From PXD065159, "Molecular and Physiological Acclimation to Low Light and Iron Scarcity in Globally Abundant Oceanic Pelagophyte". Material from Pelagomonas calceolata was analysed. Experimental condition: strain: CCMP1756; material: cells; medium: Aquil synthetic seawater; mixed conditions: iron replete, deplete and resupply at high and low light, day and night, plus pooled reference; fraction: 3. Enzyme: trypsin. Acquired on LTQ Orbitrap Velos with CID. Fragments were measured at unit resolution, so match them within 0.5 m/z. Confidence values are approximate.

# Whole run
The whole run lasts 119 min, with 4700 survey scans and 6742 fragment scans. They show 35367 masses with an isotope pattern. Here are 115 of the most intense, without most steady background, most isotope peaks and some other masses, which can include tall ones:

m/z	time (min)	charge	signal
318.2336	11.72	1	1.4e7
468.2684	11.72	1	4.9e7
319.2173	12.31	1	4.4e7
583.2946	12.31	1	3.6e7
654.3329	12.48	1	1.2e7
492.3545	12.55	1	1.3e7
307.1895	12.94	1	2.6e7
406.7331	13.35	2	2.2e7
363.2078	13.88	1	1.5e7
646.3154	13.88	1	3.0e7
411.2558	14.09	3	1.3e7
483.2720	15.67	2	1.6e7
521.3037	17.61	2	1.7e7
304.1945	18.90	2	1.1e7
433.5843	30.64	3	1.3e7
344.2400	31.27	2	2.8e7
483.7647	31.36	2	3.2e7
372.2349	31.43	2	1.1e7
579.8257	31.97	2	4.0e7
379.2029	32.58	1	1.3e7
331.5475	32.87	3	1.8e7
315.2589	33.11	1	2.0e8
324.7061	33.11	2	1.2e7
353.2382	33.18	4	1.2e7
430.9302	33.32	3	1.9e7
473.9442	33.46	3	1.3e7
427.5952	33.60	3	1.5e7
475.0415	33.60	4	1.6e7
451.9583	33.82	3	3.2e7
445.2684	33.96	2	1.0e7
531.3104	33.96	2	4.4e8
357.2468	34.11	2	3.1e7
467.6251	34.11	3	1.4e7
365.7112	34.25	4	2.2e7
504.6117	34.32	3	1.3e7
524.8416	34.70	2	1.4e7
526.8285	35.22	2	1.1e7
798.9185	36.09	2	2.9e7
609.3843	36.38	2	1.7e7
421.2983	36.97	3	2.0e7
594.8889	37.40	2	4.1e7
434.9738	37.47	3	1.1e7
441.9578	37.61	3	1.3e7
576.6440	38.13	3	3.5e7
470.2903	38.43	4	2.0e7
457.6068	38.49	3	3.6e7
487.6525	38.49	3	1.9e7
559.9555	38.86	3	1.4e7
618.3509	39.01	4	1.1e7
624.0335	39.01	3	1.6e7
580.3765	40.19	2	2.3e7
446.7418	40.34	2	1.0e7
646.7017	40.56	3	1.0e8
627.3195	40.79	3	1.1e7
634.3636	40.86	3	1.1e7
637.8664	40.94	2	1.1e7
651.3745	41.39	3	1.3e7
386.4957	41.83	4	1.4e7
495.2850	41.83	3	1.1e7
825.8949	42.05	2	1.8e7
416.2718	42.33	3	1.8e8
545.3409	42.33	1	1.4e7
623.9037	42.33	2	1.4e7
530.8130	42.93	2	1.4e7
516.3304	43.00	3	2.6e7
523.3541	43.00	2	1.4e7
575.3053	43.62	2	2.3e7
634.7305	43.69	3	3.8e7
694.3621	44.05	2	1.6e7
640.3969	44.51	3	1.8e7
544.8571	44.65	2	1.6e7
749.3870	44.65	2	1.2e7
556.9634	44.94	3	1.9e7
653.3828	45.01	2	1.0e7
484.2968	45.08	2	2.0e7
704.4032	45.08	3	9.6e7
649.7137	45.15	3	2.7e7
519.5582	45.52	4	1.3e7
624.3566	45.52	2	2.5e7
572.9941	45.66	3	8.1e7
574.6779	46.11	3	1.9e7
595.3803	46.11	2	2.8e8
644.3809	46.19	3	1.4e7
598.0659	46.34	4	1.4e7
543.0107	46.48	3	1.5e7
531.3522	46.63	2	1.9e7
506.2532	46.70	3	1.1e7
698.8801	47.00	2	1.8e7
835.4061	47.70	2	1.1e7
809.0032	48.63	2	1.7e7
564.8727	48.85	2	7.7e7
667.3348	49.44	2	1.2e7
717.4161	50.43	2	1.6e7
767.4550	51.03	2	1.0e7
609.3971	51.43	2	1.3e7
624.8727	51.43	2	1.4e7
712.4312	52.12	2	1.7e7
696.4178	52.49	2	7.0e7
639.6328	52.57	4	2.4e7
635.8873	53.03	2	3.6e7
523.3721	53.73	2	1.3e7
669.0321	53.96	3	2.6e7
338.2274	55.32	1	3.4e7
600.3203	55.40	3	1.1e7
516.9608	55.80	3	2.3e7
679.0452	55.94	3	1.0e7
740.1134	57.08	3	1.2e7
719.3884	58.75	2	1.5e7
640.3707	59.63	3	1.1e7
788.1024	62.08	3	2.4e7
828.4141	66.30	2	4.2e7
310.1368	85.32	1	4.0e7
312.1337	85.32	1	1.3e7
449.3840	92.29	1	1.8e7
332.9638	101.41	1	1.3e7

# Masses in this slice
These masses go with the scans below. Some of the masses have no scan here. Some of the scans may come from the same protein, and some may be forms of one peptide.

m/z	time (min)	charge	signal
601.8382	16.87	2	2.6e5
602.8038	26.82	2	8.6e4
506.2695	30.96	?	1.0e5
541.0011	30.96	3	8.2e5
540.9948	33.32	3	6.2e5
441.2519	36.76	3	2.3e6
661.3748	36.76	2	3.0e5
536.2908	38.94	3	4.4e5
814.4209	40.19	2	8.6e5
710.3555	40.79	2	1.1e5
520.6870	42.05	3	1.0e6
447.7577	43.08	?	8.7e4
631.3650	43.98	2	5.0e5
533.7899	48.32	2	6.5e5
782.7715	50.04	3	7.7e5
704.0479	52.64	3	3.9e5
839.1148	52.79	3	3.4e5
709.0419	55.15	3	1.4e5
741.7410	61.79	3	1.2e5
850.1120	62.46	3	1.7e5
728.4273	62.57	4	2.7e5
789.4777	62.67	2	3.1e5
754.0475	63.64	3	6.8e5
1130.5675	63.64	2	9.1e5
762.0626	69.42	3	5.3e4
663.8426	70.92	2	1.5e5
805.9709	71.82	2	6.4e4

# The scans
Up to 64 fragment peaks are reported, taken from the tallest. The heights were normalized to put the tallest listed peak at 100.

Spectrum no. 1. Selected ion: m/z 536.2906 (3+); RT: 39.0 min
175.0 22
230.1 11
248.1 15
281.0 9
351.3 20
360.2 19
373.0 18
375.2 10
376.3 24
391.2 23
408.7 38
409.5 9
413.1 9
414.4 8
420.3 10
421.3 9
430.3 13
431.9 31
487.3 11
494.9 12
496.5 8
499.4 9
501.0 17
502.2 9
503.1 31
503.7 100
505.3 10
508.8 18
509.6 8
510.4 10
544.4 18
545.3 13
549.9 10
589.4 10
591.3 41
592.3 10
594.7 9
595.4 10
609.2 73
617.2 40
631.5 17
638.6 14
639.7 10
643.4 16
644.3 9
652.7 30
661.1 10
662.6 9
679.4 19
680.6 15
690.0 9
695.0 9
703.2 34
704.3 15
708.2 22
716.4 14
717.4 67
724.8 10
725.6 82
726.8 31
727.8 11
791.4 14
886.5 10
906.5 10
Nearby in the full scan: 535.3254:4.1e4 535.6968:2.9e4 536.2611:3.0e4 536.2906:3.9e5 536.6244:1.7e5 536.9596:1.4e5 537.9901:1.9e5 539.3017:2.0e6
Best hit: [TMT6plex]-TTLRDSIAESER (99%)
Protein: Uncharacterized protein (PCAL00307_LOCUS5593, A0A7S4E5C5)
Peaks accounted for:
y1 175.0
b4++ 351.3
y3 391.2
b5++ 408.7
b7++ 508.8
b8++ 544.4
y5 591.3
y5 13C 592.3
b9++ 609.2
b11++ 717.4
y7 791.4
y8 906.5

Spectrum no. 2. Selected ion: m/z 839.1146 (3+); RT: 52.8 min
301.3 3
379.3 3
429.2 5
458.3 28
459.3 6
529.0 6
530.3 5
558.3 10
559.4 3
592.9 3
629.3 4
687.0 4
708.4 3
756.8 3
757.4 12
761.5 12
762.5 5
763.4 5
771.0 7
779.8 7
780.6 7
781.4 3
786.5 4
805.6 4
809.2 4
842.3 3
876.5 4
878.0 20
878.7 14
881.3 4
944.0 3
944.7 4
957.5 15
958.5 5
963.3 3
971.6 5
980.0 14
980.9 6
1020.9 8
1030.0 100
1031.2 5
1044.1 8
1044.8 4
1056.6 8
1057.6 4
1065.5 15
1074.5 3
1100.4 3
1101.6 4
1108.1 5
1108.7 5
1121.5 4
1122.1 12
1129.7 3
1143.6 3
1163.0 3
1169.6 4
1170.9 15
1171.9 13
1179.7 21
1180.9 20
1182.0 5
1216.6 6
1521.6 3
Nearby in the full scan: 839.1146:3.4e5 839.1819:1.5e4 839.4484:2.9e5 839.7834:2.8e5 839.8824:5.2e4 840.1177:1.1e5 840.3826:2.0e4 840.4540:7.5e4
Best hit: [TMT6plex]-AQEAGAAEVLISNRDSTDALVR (99%)
Protein: PA domain-containing protein (PCAL00307_LOCUS272, A0A7S3ZJ86)
Peaks accounted for:
b1 301.3
b2 429.2
y4 458.3
y4 13C 459.3
b3 558.3
b3 13C 559.4
b4 629.3
b6 757.4
y7 761.5
y7 13C 762.5
y14-H2O++ 771.0
y8 876.5
b15++ 878.0
y18++ 944.0
b8 957.5
b8 13C 958.5
b18-H2O++ or b18-NH3++ 1020.9
b18++ 1030.0
y20++ 1044.1
b9 1056.6
b9 13C 1057.6
b19++ 1065.5
y21++ 1108.1
b10 1169.6
b21++ 1170.9
y11-NH3 1216.6

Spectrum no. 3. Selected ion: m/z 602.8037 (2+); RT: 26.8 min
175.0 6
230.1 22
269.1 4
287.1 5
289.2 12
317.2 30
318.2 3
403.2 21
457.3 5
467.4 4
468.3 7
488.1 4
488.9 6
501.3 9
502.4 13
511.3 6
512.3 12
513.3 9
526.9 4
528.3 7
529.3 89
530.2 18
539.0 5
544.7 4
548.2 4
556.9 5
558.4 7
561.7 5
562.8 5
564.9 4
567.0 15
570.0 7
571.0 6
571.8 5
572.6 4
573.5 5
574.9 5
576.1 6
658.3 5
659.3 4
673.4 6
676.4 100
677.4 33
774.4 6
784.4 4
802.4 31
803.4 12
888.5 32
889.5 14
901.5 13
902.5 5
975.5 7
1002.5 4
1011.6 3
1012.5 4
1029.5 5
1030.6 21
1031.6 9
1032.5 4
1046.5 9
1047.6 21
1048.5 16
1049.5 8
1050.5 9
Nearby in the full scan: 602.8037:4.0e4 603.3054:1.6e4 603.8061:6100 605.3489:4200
Best hit: [TMT6plex]-SPDGSEVER (99%)
Protein: Uncharacterized protein (PCAL00307_LOCUS21014, A0A7S4A6V2)
Peaks accounted for:
y2-NH3 287.1
a1 289.2
b1 317.2
y3 403.2
a3 501.3
b3-H2O 511.3
b3-NH3 512.3
b3 529.3
b3 13C 530.2
y6-H2O 658.3
b5 673.4
y6 676.4
y6 13C 677.4
b6-H2O 784.4
b6 802.4
b6 13C 803.4
y8 888.5
y8 13C 889.5
b7 901.5
b7 13C 902.5
a8 1002.5
b8-H2O 1012.5
b8 1030.6
b8 13C 1031.6

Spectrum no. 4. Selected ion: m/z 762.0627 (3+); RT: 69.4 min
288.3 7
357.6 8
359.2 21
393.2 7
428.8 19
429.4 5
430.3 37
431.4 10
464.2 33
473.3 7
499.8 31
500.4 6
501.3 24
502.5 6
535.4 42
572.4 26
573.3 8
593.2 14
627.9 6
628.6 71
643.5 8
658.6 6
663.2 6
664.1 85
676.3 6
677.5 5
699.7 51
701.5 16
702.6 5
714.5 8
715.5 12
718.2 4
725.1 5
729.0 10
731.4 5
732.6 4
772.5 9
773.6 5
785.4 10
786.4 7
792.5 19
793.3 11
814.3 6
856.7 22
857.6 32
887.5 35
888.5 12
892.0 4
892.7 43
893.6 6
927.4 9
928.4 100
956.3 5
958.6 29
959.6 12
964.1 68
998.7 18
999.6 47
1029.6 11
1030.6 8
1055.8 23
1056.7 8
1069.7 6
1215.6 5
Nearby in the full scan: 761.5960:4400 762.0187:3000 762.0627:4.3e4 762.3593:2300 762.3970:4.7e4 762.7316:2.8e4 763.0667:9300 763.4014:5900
Best hit: [TMT6plex]-AAEAAAAAAAADAAADAEAAAALR (99%)
Protein: Uncharacterized protein (PECAL_1P31530, A0A8J2SBP9)
Peaks accounted for:
y2 288.3
y3 359.2
b8++ 428.8
y4 430.3
y4 13C 431.4
a3 473.3
b10++ 499.8
y5 or b3 501.3
b11++ 535.4
y6 or b4 572.4
b12++ 593.2
b13++ 628.6
b5 643.5
b14++ 664.1
b15++ 699.7
y7 701.5
y7 13C 702.6
b6 714.5
y8 772.5
y8 13C 773.6
b7 785.4
b17++ 792.5
y9 887.5
y9 13C 888.5
y21++ or b19++ 892.7
b9 927.4
b20++ 928.4
y10 958.6
y10 13C 959.6
b10 or b22++ 998.7
y11 1029.6
y11 13C 1030.6
b23++ 1055.8
b11 1069.7
y13 1215.6

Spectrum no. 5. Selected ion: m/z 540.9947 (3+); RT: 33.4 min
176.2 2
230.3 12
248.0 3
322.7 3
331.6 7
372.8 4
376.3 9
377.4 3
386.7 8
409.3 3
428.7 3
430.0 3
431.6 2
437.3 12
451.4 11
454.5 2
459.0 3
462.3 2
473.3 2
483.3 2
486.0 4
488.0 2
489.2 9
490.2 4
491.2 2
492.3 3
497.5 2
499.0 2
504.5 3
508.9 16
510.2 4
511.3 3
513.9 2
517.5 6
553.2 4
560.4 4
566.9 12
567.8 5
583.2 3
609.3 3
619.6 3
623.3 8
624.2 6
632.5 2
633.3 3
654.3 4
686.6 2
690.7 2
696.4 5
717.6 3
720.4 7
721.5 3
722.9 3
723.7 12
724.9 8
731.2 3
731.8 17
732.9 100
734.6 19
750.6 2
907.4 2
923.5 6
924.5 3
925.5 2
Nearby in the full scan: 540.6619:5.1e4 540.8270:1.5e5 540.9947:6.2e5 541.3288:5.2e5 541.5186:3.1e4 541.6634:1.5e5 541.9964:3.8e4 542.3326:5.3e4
Best hit: [TMT6plex]-K[TMT6plex]GQEC[Carbamidomethyl]AIK[TMT6plex] (99%)
Protein: Eukaryotic translation initiation factor 5B (PCAL00307_LOCUS9961, A0A7S3ZUV1)
Peaks accounted for:
y1 376.3
b3++ 386.7
b4++ 451.4
y2 or y6++ 489.2
y7-H2O++ 508.9
y3 560.4
b6++ 566.9
y4 720.4
y4 13C 721.5

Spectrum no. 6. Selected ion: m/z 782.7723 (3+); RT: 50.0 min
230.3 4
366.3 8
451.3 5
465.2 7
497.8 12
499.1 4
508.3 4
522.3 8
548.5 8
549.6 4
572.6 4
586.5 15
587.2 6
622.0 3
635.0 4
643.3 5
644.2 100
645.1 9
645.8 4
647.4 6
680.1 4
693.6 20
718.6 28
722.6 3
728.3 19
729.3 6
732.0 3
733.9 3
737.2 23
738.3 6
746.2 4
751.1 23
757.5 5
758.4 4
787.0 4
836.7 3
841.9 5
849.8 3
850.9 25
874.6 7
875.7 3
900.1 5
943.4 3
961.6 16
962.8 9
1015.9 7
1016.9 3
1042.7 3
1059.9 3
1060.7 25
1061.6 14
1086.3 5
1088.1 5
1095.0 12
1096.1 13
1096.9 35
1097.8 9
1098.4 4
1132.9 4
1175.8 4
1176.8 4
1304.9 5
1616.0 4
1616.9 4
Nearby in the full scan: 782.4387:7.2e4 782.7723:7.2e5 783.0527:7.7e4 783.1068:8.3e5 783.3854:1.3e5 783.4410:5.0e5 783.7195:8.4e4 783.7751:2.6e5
Best hit: [TMT6plex]-SGK[TMT6plex]PTLEDVSVQVSQASR (99%)
Protein: ABC transporter domain-containing protein (PECAL_6P13960, A0A8J2X444)
Peaks accounted for:
b3++ 366.3
y5 548.5
b7++ 586.5
b8++ 644.2
y6 647.4
b9++ 693.6
b10-H2O++ 728.3
b10++ 737.2
y14-H2O++ 751.1
y7-H2O 757.5
b12++ 850.9
y8 874.6
y8 13C 875.7
b13++ 900.1
y9 961.6
y9 13C 962.8
y17++ 1015.9
b6 1042.7
y10 1060.7
y10 13C 1061.6
y15 1616.0
y15 13C 1616.9

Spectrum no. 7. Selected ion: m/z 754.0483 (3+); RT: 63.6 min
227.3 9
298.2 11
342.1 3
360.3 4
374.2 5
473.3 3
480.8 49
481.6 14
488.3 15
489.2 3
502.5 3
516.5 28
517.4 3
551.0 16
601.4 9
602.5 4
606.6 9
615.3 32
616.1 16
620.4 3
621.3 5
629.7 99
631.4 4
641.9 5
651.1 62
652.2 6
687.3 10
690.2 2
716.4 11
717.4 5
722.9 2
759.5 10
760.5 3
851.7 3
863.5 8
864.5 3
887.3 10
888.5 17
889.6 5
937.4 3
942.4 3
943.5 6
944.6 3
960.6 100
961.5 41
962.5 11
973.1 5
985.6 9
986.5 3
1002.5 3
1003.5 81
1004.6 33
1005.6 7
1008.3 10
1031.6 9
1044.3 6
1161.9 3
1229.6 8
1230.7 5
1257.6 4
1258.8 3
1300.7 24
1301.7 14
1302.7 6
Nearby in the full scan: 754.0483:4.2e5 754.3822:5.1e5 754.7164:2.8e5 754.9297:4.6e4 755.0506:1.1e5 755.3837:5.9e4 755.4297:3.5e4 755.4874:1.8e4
Best hit: [TMT6plex]-LSSLEEDPEAPFDLNGAAR (99%)
Protein: Uncharacterized protein (PECAL_3P09560, A0A8J2SPK3)
Peaks accounted for:
y4 374.2
y9++ 480.8
y5 488.3
y5 13C 489.2
y10++ 516.5
b8++ 551.0
y6 601.4
y6 13C 602.5
b9++ 615.3
y12-H2O++ 620.4
y12++ 629.7
b10-H2O++ 641.9
b10++ 651.1
y13++ 687.3
y7 716.4
y7 13C 717.4
b5 759.5
b5 13C 760.5
y8 863.5
y8 13C 864.5
b14++ 887.3
b6 888.5
b6 13C 889.6
y9-NH3 943.5
y9-NH3 13C 944.6
y9 960.6
y9 13C 961.5
b7-H2O 985.6
b7-H2O 13C 986.5
b7 1003.5
b7 13C 1004.6
b17++ 1008.3
y10 1031.6
b9 1229.6
b9 13C 1230.7
y12 1257.6
y12 13C 1258.8
b10 1300.7
b10 13C 1301.7

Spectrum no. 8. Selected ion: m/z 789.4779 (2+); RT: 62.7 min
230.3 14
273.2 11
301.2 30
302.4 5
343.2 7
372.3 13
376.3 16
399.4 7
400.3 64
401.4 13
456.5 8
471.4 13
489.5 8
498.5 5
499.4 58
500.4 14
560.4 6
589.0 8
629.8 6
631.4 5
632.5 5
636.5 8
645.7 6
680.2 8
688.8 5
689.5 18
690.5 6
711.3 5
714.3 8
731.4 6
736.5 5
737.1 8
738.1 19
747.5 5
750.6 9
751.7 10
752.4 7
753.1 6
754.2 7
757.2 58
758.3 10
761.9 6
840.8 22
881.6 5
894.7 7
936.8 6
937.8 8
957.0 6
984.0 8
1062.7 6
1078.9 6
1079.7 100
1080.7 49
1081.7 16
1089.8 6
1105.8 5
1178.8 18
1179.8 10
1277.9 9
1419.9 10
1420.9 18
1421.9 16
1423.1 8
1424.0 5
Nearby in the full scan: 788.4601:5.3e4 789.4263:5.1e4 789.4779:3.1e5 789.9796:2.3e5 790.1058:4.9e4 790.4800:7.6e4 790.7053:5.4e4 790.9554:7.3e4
Best hit: [TMT6plex]-AVVPTMNFLK[TMT6plex] (99%)
Protein: Phosphoglycerate kinase (PECAL_4P15220, A0A8J2WNG7)
Peaks accounted for:
a1 273.2
b1 301.2
a2 372.3
y1 376.3
b2 400.3
b2 13C 401.4
a3 or y2-H2O 471.4
y2 489.5
b3 499.4
b3 13C 500.4
y3 636.5
y4 750.6
y5 881.6
y7 1079.7
y7 13C 1080.7
y8 1178.8
y8 13C 1179.8
y9 1277.9

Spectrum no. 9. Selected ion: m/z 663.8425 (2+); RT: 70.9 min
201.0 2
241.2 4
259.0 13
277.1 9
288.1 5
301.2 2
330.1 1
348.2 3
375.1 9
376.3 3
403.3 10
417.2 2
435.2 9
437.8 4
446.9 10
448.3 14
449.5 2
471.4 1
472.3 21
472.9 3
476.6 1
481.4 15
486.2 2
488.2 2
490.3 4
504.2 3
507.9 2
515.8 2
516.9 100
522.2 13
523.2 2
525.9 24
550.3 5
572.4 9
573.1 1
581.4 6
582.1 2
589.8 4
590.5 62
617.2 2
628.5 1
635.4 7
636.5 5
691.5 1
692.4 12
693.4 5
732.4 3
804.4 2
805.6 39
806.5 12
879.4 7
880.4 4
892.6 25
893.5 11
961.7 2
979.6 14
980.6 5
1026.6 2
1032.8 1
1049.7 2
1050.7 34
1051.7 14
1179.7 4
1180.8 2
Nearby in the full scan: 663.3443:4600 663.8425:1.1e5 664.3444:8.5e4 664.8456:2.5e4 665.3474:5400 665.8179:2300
Best hit: [TMT6plex]-AFPFLSSAEE (99%)
Protein: Poly(A) RNA polymerase mitochondrial-like central palm domain-containing protein (PECAL_1P27510, A0A8J2SET7)
Peaks accounted for:
y2-H2O 259.0
y2 277.1
b1 301.2
y3 348.2
y4 435.2
b2 448.3
b2 13C 449.5
y5-H2O 504.2
y5 522.2
y5 13C 523.2
y6 635.4
b4 692.4
b4 13C 693.4
b5 805.6
b5 13C 806.5
y8 879.4
y8 13C 880.4
b6 892.6
b6 13C 893.5
b7-H2O 961.7
b7 979.6
b7 13C 980.6
b8 1050.7
b8 13C 1051.7
b9 1179.7
b9 13C 1180.8

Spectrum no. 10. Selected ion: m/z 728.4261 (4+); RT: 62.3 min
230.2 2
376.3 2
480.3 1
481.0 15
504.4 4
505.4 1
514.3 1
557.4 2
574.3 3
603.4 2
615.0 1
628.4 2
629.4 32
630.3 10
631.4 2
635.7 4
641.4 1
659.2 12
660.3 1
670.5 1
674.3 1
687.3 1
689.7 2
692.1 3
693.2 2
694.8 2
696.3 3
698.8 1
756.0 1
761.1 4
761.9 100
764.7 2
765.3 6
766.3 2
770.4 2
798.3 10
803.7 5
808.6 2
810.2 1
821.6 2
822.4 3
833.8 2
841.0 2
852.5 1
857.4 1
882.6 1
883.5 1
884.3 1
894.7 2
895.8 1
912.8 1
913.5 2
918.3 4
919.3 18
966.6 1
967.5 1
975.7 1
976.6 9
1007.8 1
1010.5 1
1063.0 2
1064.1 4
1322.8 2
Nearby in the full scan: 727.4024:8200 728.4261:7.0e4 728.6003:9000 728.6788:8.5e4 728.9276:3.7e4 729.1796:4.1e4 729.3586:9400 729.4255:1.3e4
Best hit: [TMT6plex]-LGNDLREIELPDAVADK[TMT6plex]VGAK[TMT6plex] (99%)
Protein: Uncharacterized protein (PECAL_3P09560, A0A8J2SPK3)
Peaks accounted for:
y1 376.3
y5++ 481.0
y3 504.4
y3 13C 505.4
b4 629.4
b4 13C 630.3
b9++ 635.7
y9++ 659.2
b10++ 692.1
y17+++ 761.9
y11++ 765.3
b12++ 798.3
b19+++ 822.4

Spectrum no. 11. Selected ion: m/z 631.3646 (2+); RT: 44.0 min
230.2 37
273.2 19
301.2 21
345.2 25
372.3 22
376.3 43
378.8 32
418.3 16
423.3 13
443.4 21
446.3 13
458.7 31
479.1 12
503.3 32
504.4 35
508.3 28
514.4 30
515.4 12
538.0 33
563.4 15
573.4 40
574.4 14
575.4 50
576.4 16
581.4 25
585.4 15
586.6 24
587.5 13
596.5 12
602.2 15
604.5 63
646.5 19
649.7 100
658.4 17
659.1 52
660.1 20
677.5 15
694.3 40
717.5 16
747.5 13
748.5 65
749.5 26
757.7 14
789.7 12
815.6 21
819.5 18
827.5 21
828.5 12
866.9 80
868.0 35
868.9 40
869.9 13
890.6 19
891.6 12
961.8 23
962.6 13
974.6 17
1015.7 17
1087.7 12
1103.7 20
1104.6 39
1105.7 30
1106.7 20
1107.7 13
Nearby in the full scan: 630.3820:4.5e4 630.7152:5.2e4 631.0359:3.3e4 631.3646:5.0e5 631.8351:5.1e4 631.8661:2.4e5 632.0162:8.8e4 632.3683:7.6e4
Best hit: [TMT6plex]-AAAAANGAFLR (99%)
Protein: carnosine N-methyltransferase (PECAL_4P09600, A0A8J2SNM6)
Peaks accounted for:
a1 273.2
b1 301.2
b2 372.3
y3-NH3 418.3
b3 443.4
b4 514.4
b4 13C 515.4
y5 563.4
b5 585.4
y6 677.5
y7 748.5
y7 13C 749.5
y8 819.5
b8 827.5
b8 13C 828.5
y9 890.6
y9 13C 891.6
b9 974.6
b10 1087.7

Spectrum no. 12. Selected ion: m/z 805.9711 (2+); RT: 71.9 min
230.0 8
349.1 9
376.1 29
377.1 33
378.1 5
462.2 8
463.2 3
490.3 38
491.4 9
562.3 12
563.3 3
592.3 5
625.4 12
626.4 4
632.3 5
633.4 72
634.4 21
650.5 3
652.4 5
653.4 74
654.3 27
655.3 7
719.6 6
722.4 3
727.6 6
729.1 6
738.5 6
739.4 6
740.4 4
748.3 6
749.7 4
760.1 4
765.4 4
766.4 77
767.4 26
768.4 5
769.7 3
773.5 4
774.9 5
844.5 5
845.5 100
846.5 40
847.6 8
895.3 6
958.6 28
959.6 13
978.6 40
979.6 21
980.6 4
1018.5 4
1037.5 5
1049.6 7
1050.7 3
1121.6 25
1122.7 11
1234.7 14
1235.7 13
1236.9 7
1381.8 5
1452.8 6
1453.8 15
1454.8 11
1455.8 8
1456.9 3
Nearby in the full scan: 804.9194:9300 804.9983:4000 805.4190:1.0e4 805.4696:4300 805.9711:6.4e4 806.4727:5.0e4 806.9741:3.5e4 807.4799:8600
Best hit: [TMT6plex]-FLYLPDAWK[TMT6plex] (99%)
Protein: 15-cis-phytoene synthase (PECAL_3P03370, A0A8J2SD74)
Peaks accounted for:
a1 349.1
y1 376.1
b1 377.1
b1 13C 378.1
a2 462.2
b2 490.3
b2 13C 491.4
y2 562.3
y2 13C 563.3
a3 625.4
y3 633.4
y3 13C 634.4
b3 653.4
b3 13C 654.3
a4 738.5
b4 766.4
b4 13C 767.4
y5 845.5
y5 13C 846.5
y6 958.6
y6 13C 959.6
b6 978.6
b6 13C 979.6
b7 1049.6
b7 13C 1050.7
y7 1121.6
y7 13C 1122.7
y8 1234.7
b8 1235.7

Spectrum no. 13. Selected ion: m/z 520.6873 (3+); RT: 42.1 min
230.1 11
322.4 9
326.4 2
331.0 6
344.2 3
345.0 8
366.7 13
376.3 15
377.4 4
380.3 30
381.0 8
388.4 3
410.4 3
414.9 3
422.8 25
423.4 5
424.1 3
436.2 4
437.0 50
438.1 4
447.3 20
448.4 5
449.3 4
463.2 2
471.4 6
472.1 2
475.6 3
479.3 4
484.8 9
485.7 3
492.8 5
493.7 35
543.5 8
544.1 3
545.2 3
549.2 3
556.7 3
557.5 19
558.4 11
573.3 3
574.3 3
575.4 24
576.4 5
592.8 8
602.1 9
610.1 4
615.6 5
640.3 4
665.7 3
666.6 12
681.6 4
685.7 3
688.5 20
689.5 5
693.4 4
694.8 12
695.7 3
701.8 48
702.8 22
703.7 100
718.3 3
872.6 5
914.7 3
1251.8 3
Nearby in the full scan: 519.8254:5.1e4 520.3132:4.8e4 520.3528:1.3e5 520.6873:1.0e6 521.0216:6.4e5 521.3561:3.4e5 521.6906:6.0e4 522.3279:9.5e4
Best hit: [TMT6plex]-TK[TMT6plex]AILQAK[TMT6plex] (99%)
Protein: ABC transporter domain-containing protein (PECAL_6P13960, A0A8J2X444)
Peaks accounted for:
y1 376.3
y1 13C 377.4
b3++ 380.3
y6++ or b4++ 437.0
y2 447.3
y2 13C 448.4
b5-NH3++ or b5-H2O++ 484.8
b5++ 493.7
b6++ 557.5
y3 575.4
y3 13C 576.4
b7++ 592.8
y7++ 615.6
y4 or b2 688.5

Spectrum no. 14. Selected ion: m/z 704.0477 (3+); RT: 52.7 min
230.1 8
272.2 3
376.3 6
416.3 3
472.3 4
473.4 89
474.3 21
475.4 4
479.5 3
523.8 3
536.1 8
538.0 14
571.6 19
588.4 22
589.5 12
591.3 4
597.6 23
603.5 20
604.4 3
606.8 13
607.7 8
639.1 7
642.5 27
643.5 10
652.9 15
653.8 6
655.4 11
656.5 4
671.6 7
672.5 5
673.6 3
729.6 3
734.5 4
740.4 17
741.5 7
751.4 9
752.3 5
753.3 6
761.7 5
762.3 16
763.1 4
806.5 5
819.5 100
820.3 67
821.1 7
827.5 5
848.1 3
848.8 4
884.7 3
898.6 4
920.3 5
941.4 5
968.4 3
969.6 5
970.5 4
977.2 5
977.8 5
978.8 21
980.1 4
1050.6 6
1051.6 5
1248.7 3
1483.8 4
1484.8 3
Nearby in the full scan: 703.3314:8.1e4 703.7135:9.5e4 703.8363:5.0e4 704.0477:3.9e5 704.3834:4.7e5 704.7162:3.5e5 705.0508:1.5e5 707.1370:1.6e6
Best hit: [TMT6plex]-WGDK[TMT6plex]EMVSMDPK[TMT6plex] (99%)
Protein: ABC transporter domain-containing protein (PECAL_6P13960, A0A8J2X444)
Peaks accounted for:
y1 376.3
b1 416.3
y2 or b2 473.4
b5++ 538.0
y3 or b3 588.4
b6++ 603.5
b7++ 652.9
y9++ or b9++ 762.3
y5 806.5
y10++ or b10++ 819.5
y11++ 848.1

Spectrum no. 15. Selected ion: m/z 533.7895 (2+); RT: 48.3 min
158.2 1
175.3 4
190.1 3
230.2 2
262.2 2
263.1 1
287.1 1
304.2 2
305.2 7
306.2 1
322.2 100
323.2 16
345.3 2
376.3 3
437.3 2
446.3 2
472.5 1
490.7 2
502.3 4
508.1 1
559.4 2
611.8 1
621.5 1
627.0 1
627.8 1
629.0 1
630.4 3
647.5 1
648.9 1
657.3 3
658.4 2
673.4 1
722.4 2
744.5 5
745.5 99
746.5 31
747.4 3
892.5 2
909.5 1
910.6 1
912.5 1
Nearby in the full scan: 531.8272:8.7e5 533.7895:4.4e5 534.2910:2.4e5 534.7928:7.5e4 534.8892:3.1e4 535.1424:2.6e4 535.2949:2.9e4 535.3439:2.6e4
Best hit: [TMT6plex]-DTLADFR (95%)
Protein: 2-dehydro-3-deoxy-phosphogluconate aldolase (PCAL00307_LOCUS2632, A0A7S4E366)
Peaks accounted for:
y1 175.3
y2-H2O 304.2
y2-NH3 305.2
y2 322.2
b1 345.3
b3 559.4
b4 630.4
b5 745.5
b5 13C 746.5
b6 892.5

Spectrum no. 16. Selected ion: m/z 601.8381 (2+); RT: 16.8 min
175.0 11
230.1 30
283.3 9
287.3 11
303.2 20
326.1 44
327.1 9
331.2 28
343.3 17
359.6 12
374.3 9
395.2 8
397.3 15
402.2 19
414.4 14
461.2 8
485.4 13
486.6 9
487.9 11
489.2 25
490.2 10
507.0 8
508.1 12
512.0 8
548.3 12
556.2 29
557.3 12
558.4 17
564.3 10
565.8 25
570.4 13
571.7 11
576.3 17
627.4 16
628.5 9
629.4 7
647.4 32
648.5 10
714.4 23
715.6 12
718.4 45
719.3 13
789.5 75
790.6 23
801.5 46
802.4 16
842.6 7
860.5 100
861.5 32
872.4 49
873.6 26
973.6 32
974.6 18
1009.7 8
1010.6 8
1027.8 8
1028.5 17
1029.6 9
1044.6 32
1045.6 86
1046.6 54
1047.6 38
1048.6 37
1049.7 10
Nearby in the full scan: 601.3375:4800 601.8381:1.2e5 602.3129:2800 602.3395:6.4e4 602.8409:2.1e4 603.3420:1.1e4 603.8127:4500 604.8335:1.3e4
Best hit: [TMT6plex]-TASSAAAAPAR (99%)
Protein: Uncharacterized protein (PCAL00307_LOCUS5593, A0A7S4E5C5)
Peaks accounted for:
y1 175.0
a1 303.2
b1 331.2
y3 343.3
a2 374.3
y4-NH3 397.3
b2 402.2
y4 414.4
a3 461.2
y5 485.4
b3 489.2
b3 13C 490.2
y6 556.2
y6 13C 557.3
b4-H2O 558.4
b4 576.3
y7 627.4
b5 647.4
b5 13C 648.5
y8 714.4
y8 13C 715.6
b6 718.4
b6 13C 719.3
b7 789.5
b7 13C 790.6
y9 801.5
y9 13C 802.4
b8-H2O 842.6
b8 860.5
b8 13C 861.5
y10 872.4
y10 13C 873.6
b10-H2O 1010.6
b10 1028.5
b10 13C 1029.6

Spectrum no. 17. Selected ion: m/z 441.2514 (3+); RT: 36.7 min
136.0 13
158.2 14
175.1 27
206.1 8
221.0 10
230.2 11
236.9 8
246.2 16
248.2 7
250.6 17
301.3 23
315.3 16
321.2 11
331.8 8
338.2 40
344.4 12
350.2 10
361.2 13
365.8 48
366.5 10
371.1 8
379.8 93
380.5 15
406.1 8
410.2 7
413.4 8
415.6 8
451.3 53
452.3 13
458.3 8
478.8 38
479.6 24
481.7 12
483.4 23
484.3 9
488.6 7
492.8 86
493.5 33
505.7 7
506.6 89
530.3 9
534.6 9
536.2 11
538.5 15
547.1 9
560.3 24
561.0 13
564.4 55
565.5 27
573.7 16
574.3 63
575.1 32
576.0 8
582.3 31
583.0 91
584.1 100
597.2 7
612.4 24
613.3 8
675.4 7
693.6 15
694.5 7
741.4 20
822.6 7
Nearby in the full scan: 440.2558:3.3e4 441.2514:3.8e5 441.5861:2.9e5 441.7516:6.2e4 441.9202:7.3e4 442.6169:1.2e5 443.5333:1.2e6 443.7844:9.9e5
Best hit: [TMT6plex]-NREELLYR (99%)
Protein: Enoyl reductase (ER) domain-containing protein (PECAL_4P15400, A0A8J2SPH9)
Peaks accounted for:
Imm-Y 136.0
y1 175.1
b2++ 250.6
b3++ 315.3
y2-NH3 or y7-H2O+++ 321.2
y2 338.2
b1 344.4
b4++ 379.8
y3 451.3
y3 13C 452.3
b2-NH3 483.4
b2-NH3 13C 484.3
b6++ 492.8
y4 564.4
y4 13C 565.5
b7++ 574.3
b3-NH3 612.4
b3-NH3 13C 613.3
y5-H2O 675.4
y5 693.6
y5 13C 694.5
y6 822.6

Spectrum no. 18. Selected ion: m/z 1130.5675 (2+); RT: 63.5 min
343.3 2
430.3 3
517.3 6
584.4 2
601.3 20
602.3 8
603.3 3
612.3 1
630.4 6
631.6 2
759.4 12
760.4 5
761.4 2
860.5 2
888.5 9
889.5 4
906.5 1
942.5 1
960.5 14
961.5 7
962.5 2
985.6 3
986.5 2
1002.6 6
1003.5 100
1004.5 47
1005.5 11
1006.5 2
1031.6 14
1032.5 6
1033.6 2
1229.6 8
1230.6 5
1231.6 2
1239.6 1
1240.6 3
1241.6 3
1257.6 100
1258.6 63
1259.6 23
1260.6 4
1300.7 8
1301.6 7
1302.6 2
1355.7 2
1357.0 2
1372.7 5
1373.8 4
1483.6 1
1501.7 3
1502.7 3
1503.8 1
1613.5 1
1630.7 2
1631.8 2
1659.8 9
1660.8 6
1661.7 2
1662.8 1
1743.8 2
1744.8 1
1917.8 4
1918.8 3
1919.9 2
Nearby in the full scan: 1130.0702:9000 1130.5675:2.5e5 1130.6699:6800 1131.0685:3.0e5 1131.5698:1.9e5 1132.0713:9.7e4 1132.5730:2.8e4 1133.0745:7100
The same neutral mass as scan 7, at another charge and at about the same time. The peaks in common include scan 7's b6, b7, b9, b10, y6, y9, y10 and y12.
Best hit: [TMT6plex]-LSSLEEDPEAPFDLNGAAR (99%)
Protein: Uncharacterized protein (PECAL_3P09560, A0A8J2SPK3)
Peaks accounted for:
b1 343.3
b2 430.3
b3 517.3
y6 601.3
b4 630.4
b5 759.4
b5 13C 760.4
b6 888.5
b6 13C 889.5
y9-H2O 942.5
y9 960.5
y9 13C 961.5
b7-H2O 985.6
b7 1003.5
b7 13C 1004.5
y10 1031.6
y10 13C 1032.5
b9 1229.6
b9 13C 1230.6
y12-H2O 1239.6
y12-NH3 1240.6
y12 1257.6
y12 13C 1258.6
b10 1300.7
b10 13C 1301.6
y13-NH3 1355.7
y13 1372.7
y13 13C 1373.8
y14 1501.7
y14 13C 1502.7
y15 1630.7
b13 1659.8
b13 13C 1660.8
y18 1917.8
y18 13C 1918.8

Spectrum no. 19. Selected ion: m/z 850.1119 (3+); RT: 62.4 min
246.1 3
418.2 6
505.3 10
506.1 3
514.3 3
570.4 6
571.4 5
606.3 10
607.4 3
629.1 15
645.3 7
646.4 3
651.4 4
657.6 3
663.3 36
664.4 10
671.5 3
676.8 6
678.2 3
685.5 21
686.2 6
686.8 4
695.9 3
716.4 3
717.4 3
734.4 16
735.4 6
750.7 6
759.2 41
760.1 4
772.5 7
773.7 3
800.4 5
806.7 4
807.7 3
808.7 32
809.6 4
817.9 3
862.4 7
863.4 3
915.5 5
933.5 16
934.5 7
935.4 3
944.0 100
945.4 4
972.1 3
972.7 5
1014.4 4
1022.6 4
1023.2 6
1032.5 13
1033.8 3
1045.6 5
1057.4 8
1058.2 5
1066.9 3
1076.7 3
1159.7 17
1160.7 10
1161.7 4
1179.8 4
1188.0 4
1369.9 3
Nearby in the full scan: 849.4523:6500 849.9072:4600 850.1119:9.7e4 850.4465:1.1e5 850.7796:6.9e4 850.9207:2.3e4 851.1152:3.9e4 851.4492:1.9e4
Best hit: [TMT6plex]-GGLISDATTNPLFVAQAGTSGDAR (99%)
Protein: Transaldolase (PECAL_1P19040, A0A8J2S7B9)
Peaks accounted for:
y2 246.1
y4 418.2
y5 505.3
y5 13C 506.1
b4 570.4
y6 606.3
y6 13C 607.4
b11++ 629.1
y7-H2O 645.3
b5 657.6
y7 663.3
y7 13C 664.4
b12++ 685.5
y8-H2O 716.4
y8 734.4
y8 13C 735.4
b13++ 759.2
b6 772.5
b6 13C 773.7
b14++ 808.7
y9 862.4
y9 13C 863.4
y10-H2O 915.5
y10 933.5
b17++ 944.0
b18++ 972.1
b19++ 1022.6
y11 1032.5
b9 1045.6
b10 1159.7
b10 13C 1160.7
b12 1369.9

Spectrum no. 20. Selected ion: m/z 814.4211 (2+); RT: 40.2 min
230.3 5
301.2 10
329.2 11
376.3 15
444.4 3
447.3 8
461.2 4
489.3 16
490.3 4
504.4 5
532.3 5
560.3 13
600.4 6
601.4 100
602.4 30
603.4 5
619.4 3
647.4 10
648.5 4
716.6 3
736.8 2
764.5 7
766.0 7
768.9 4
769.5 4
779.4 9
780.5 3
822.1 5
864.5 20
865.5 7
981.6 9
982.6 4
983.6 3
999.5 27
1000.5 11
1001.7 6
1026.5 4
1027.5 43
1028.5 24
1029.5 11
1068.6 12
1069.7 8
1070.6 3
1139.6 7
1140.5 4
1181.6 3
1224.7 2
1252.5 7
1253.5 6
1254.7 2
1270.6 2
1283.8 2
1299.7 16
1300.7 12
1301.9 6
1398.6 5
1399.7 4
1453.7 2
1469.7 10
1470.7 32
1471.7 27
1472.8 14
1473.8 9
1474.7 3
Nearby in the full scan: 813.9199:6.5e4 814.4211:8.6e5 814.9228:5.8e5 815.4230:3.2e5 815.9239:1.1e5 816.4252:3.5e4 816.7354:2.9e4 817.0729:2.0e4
Best hit: [TMT6plex]-VC[Carbamidomethyl]ASC[Carbamidomethyl]GYPGAK[TMT6plex] (99%)
Protein: Amino acid transporter transmembrane domain-containing protein (PECAL_2P03970, A0A8J2WGE6)
Peaks accounted for:
a1 301.2
b1 329.2
y1 376.3
y2 447.3
a2 461.2
b2 489.3
b2 13C 490.3
y3 504.4
a3 532.3
b3 560.3
y4 601.4
y4 13C 602.4
a4 619.4
b4 647.4
b4 13C 648.5
y5 764.5
a5 779.4
b6 864.5
b6 13C 865.5
y7 981.6
y7 13C 982.6
a7 999.5
b7 1027.5
b7 13C 1028.5
y8 1068.6
y8 13C 1069.7
y9 1139.6
y9 13C 1140.5
b9 1181.6
a10 1224.7
b10 1252.5
b10 13C 1253.5
y10 1299.7
y10 13C 1300.7

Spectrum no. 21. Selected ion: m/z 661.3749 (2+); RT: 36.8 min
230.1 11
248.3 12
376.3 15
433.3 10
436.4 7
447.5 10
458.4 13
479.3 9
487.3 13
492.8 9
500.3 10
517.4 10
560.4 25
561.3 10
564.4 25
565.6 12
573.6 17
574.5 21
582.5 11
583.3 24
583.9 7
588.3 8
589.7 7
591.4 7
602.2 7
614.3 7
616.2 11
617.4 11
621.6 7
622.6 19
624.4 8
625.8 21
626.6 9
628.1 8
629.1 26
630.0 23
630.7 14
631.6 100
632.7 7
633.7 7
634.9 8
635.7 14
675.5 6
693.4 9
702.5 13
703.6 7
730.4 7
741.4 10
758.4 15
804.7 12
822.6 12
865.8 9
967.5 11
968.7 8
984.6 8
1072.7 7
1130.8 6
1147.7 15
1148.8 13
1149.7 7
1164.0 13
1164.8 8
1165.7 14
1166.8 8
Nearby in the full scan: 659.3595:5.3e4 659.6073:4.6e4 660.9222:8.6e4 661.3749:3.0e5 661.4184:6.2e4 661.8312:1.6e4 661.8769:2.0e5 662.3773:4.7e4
The same neutral mass as scan 17, at another charge and at about the same time. Shared peaks include that scan's y4, y5 and y6.
Best hit: [TMT6plex]-NREELLYR (98%)
Protein: Enoyl reductase (ER) domain-containing protein (PECAL_4P15400, A0A8J2SPH9)
Peaks accounted for:
y3-H2O 433.3
b5++ 436.4
b2 500.3
y4 564.4
y4 13C 565.6
y5-H2O 675.5
y5 693.4
a4 730.4
b4-NH3 741.4
b4 758.4
y6 822.6
b6-NH3 967.5
b6-NH3 13C 968.7
b6 984.6
b7-NH3 1130.8
b7 1147.7
b7 13C 1148.8

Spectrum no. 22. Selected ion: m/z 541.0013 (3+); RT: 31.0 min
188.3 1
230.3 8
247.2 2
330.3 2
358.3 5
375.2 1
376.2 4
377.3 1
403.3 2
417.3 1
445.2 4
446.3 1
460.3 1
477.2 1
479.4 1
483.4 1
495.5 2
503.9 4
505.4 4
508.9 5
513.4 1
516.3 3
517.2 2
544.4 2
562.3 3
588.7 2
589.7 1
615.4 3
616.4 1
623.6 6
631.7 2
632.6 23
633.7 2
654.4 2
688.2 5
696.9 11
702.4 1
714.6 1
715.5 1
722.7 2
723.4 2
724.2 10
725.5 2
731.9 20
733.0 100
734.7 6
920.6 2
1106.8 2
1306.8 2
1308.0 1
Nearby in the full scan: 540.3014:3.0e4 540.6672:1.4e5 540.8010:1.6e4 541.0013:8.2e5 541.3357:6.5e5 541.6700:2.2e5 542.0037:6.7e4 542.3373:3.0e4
Best hit: [TMT6plex]-QSVASK[TMT6plex]GEK[TMT6plex] (99%)
Protein: Ras-related protein Rab-11A (PECAL_4P22700, A0A8J2SUF2)
Peaks accounted for:
y1 376.2
y1 13C 377.3
b2 445.2
b2 13C 446.3
y5++ 503.9
y2 505.4
a3 516.3
y3 562.3
b4 615.4
b4 13C 616.4
y8++ 632.6
b5 702.4

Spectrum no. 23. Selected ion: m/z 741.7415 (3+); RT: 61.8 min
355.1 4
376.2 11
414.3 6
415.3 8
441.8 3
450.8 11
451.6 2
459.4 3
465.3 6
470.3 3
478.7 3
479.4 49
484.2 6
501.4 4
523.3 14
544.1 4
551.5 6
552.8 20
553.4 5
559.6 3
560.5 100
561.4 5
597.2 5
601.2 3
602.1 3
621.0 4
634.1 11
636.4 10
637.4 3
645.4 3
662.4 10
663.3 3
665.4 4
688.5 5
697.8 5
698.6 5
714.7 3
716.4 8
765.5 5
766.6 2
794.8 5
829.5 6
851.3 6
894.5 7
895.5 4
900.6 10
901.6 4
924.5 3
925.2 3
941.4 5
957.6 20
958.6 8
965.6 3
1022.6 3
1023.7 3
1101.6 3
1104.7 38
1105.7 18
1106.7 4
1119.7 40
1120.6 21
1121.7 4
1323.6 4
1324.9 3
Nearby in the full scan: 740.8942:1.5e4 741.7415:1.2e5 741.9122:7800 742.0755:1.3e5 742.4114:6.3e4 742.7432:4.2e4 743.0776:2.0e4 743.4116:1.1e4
Best hit: [TMT6plex]-AISSGALAGFPGAEELM[Oxidation]K[TMT6plex] (99%)
Protein: ABC transporter domain-containing protein (PECAL_6P13960, A0A8J2X444)
Peaks accounted for:
y1 376.2
b2 414.3
b7++ 415.3
b8++ 450.8
b9++ 479.4
b3 501.4
y2 523.3
b10++ 552.8
y8++ 560.5
y9++ 634.1
y3 636.4
y3 13C 637.4
b5 645.4
y10++ 662.4
b13++ 665.4
y11++ 697.8
b6 716.4
y4 765.5
y4 13C 766.6
b7 829.5
y5 894.5
y5 13C 895.5
b8 900.6
b8 13C 901.6
b17++ 924.5
b9 957.6
b9 13C 958.6
y6 965.6
y7 1022.6
y8-H2O 1101.6
b10 1104.7
b10 13C 1105.7
y8 1119.7
y8 13C 1120.6
y10 1323.6

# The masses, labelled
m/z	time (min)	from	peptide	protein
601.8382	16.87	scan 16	[TMT6plex]-TASSAAAAPAR	Uncharacterized protein (A0A7S4E5C5)
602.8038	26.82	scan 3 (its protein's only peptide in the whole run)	[TMT6plex]-SPDGSEVER	Uncharacterized protein (A0A7S4A6V2) (rests on one peptide)
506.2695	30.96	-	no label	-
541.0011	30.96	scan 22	[TMT6plex]-QSVASK[TMT6plex]GEK[TMT6plex]	Ras-related protein Rab-11A (A0A8J2SUF2)
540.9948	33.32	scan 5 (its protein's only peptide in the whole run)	[TMT6plex]-K[TMT6plex]GQEC[Carbamidomethyl]AIK[TMT6plex]	Eukaryotic translation initiation factor 5B (A0A7S3ZUV1) (rests on one peptide)
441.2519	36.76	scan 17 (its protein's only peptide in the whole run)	[TMT6plex]-NREELLYR	Enoyl reductase (ER) domain-containing protein (A0A8J2SPH9) (rests on one peptide)
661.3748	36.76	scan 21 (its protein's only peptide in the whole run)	[TMT6plex]-NREELLYR	Enoyl reductase (ER) domain-containing protein (A0A8J2SPH9) (rests on one peptide)
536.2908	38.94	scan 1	[TMT6plex]-TTLRDSIAESER	Uncharacterized protein (A0A7S4E5C5)
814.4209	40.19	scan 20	[TMT6plex]-VC[Carbamidomethyl]ASC[Carbamidomethyl]GYPGAK[TMT6plex]	Amino acid transporter transmembrane domain-containing protein (A0A8J2WGE6)
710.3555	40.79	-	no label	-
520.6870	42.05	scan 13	[TMT6plex]-TK[TMT6plex]AILQAK[TMT6plex]	ABC transporter domain-containing protein (A0A8J2X444)
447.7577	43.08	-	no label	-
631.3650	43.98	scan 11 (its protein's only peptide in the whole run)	[TMT6plex]-AAAAANGAFLR	carnosine N-methyltransferase (A0A8J2SNM6) (rests on one peptide)
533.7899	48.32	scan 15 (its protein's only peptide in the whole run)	[TMT6plex]-DTLADFR	2-dehydro-3-deoxy-phosphogluconate aldolase (A0A7S4E366) (rests on one peptide)
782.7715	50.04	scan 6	[TMT6plex]-SGK[TMT6plex]PTLEDVSVQVSQASR	ABC transporter domain-containing protein (A0A8J2X444)
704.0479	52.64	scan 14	[TMT6plex]-WGDK[TMT6plex]EMVSMDPK[TMT6plex]	ABC transporter domain-containing protein (A0A8J2X444)
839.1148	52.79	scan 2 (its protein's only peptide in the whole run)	[TMT6plex]-AQEAGAAEVLISNRDSTDALVR	PA domain-containing protein (A0A7S3ZJ86) (rests on one peptide)
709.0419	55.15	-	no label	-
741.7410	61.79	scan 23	[TMT6plex]-AISSGALAGFPGAEELM[Oxidation]K[TMT6plex]	ABC transporter domain-containing protein (A0A8J2X444)
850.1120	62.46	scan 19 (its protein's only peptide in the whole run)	[TMT6plex]-GGLISDATTNPLFVAQAGTSGDAR	Transaldolase (A0A8J2S7B9) (rests on one peptide)
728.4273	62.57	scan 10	[TMT6plex]-LGNDLREIELPDAVADK[TMT6plex]VGAK[TMT6plex]	Uncharacterized protein (A0A8J2SPK3)
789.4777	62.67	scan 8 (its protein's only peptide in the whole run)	[TMT6plex]-AVVPTMNFLK[TMT6plex]	Phosphoglycerate kinase (A0A8J2WNG7) (rests on one peptide)
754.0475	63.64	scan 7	[TMT6plex]-LSSLEEDPEAPFDLNGAAR	Uncharacterized protein (A0A8J2SPK3)
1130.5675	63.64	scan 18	[TMT6plex]-LSSLEEDPEAPFDLNGAAR	Uncharacterized protein (A0A8J2SPK3)
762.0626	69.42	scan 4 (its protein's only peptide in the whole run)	[TMT6plex]-AAEAAAAAAAADAAADAEAAAALR	Uncharacterized protein (A0A8J2SBP9) (rests on one peptide)
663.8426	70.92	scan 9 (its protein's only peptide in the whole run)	[TMT6plex]-AFPFLSSAEE	Poly(A) RNA polymerase mitochondrial-like central palm domain-containing protein (A0A8J2SET7) (rests on one peptide)
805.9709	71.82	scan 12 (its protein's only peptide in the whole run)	[TMT6plex]-FLYLPDAWK[TMT6plex]	15-cis-phytoene synthase (A0A8J2SD74) (rests on one peptide)

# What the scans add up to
- Scans 1 and 16: 2 peptides of Uncharacterized protein (PCAL00307_LOCUS5593, A0A7S4E5C5). These scans cover residues 67-78 and 172-182 of its 188 residues.
- Scans 6, 13, 14 and 23: 4 peptides of ABC transporter domain-containing protein (PECAL_6P13960, A0A8J2X444). These scans cover residues 157-174, 354-361, 383-400 and 567-578 of its 840 residues.
- Scans 7, 10 and 18: 2 peptides of Uncharacterized protein (PECAL_3P09560, A0A8J2SPK3). These scans cover residues 61-79 and 99-119 of its 145 residues.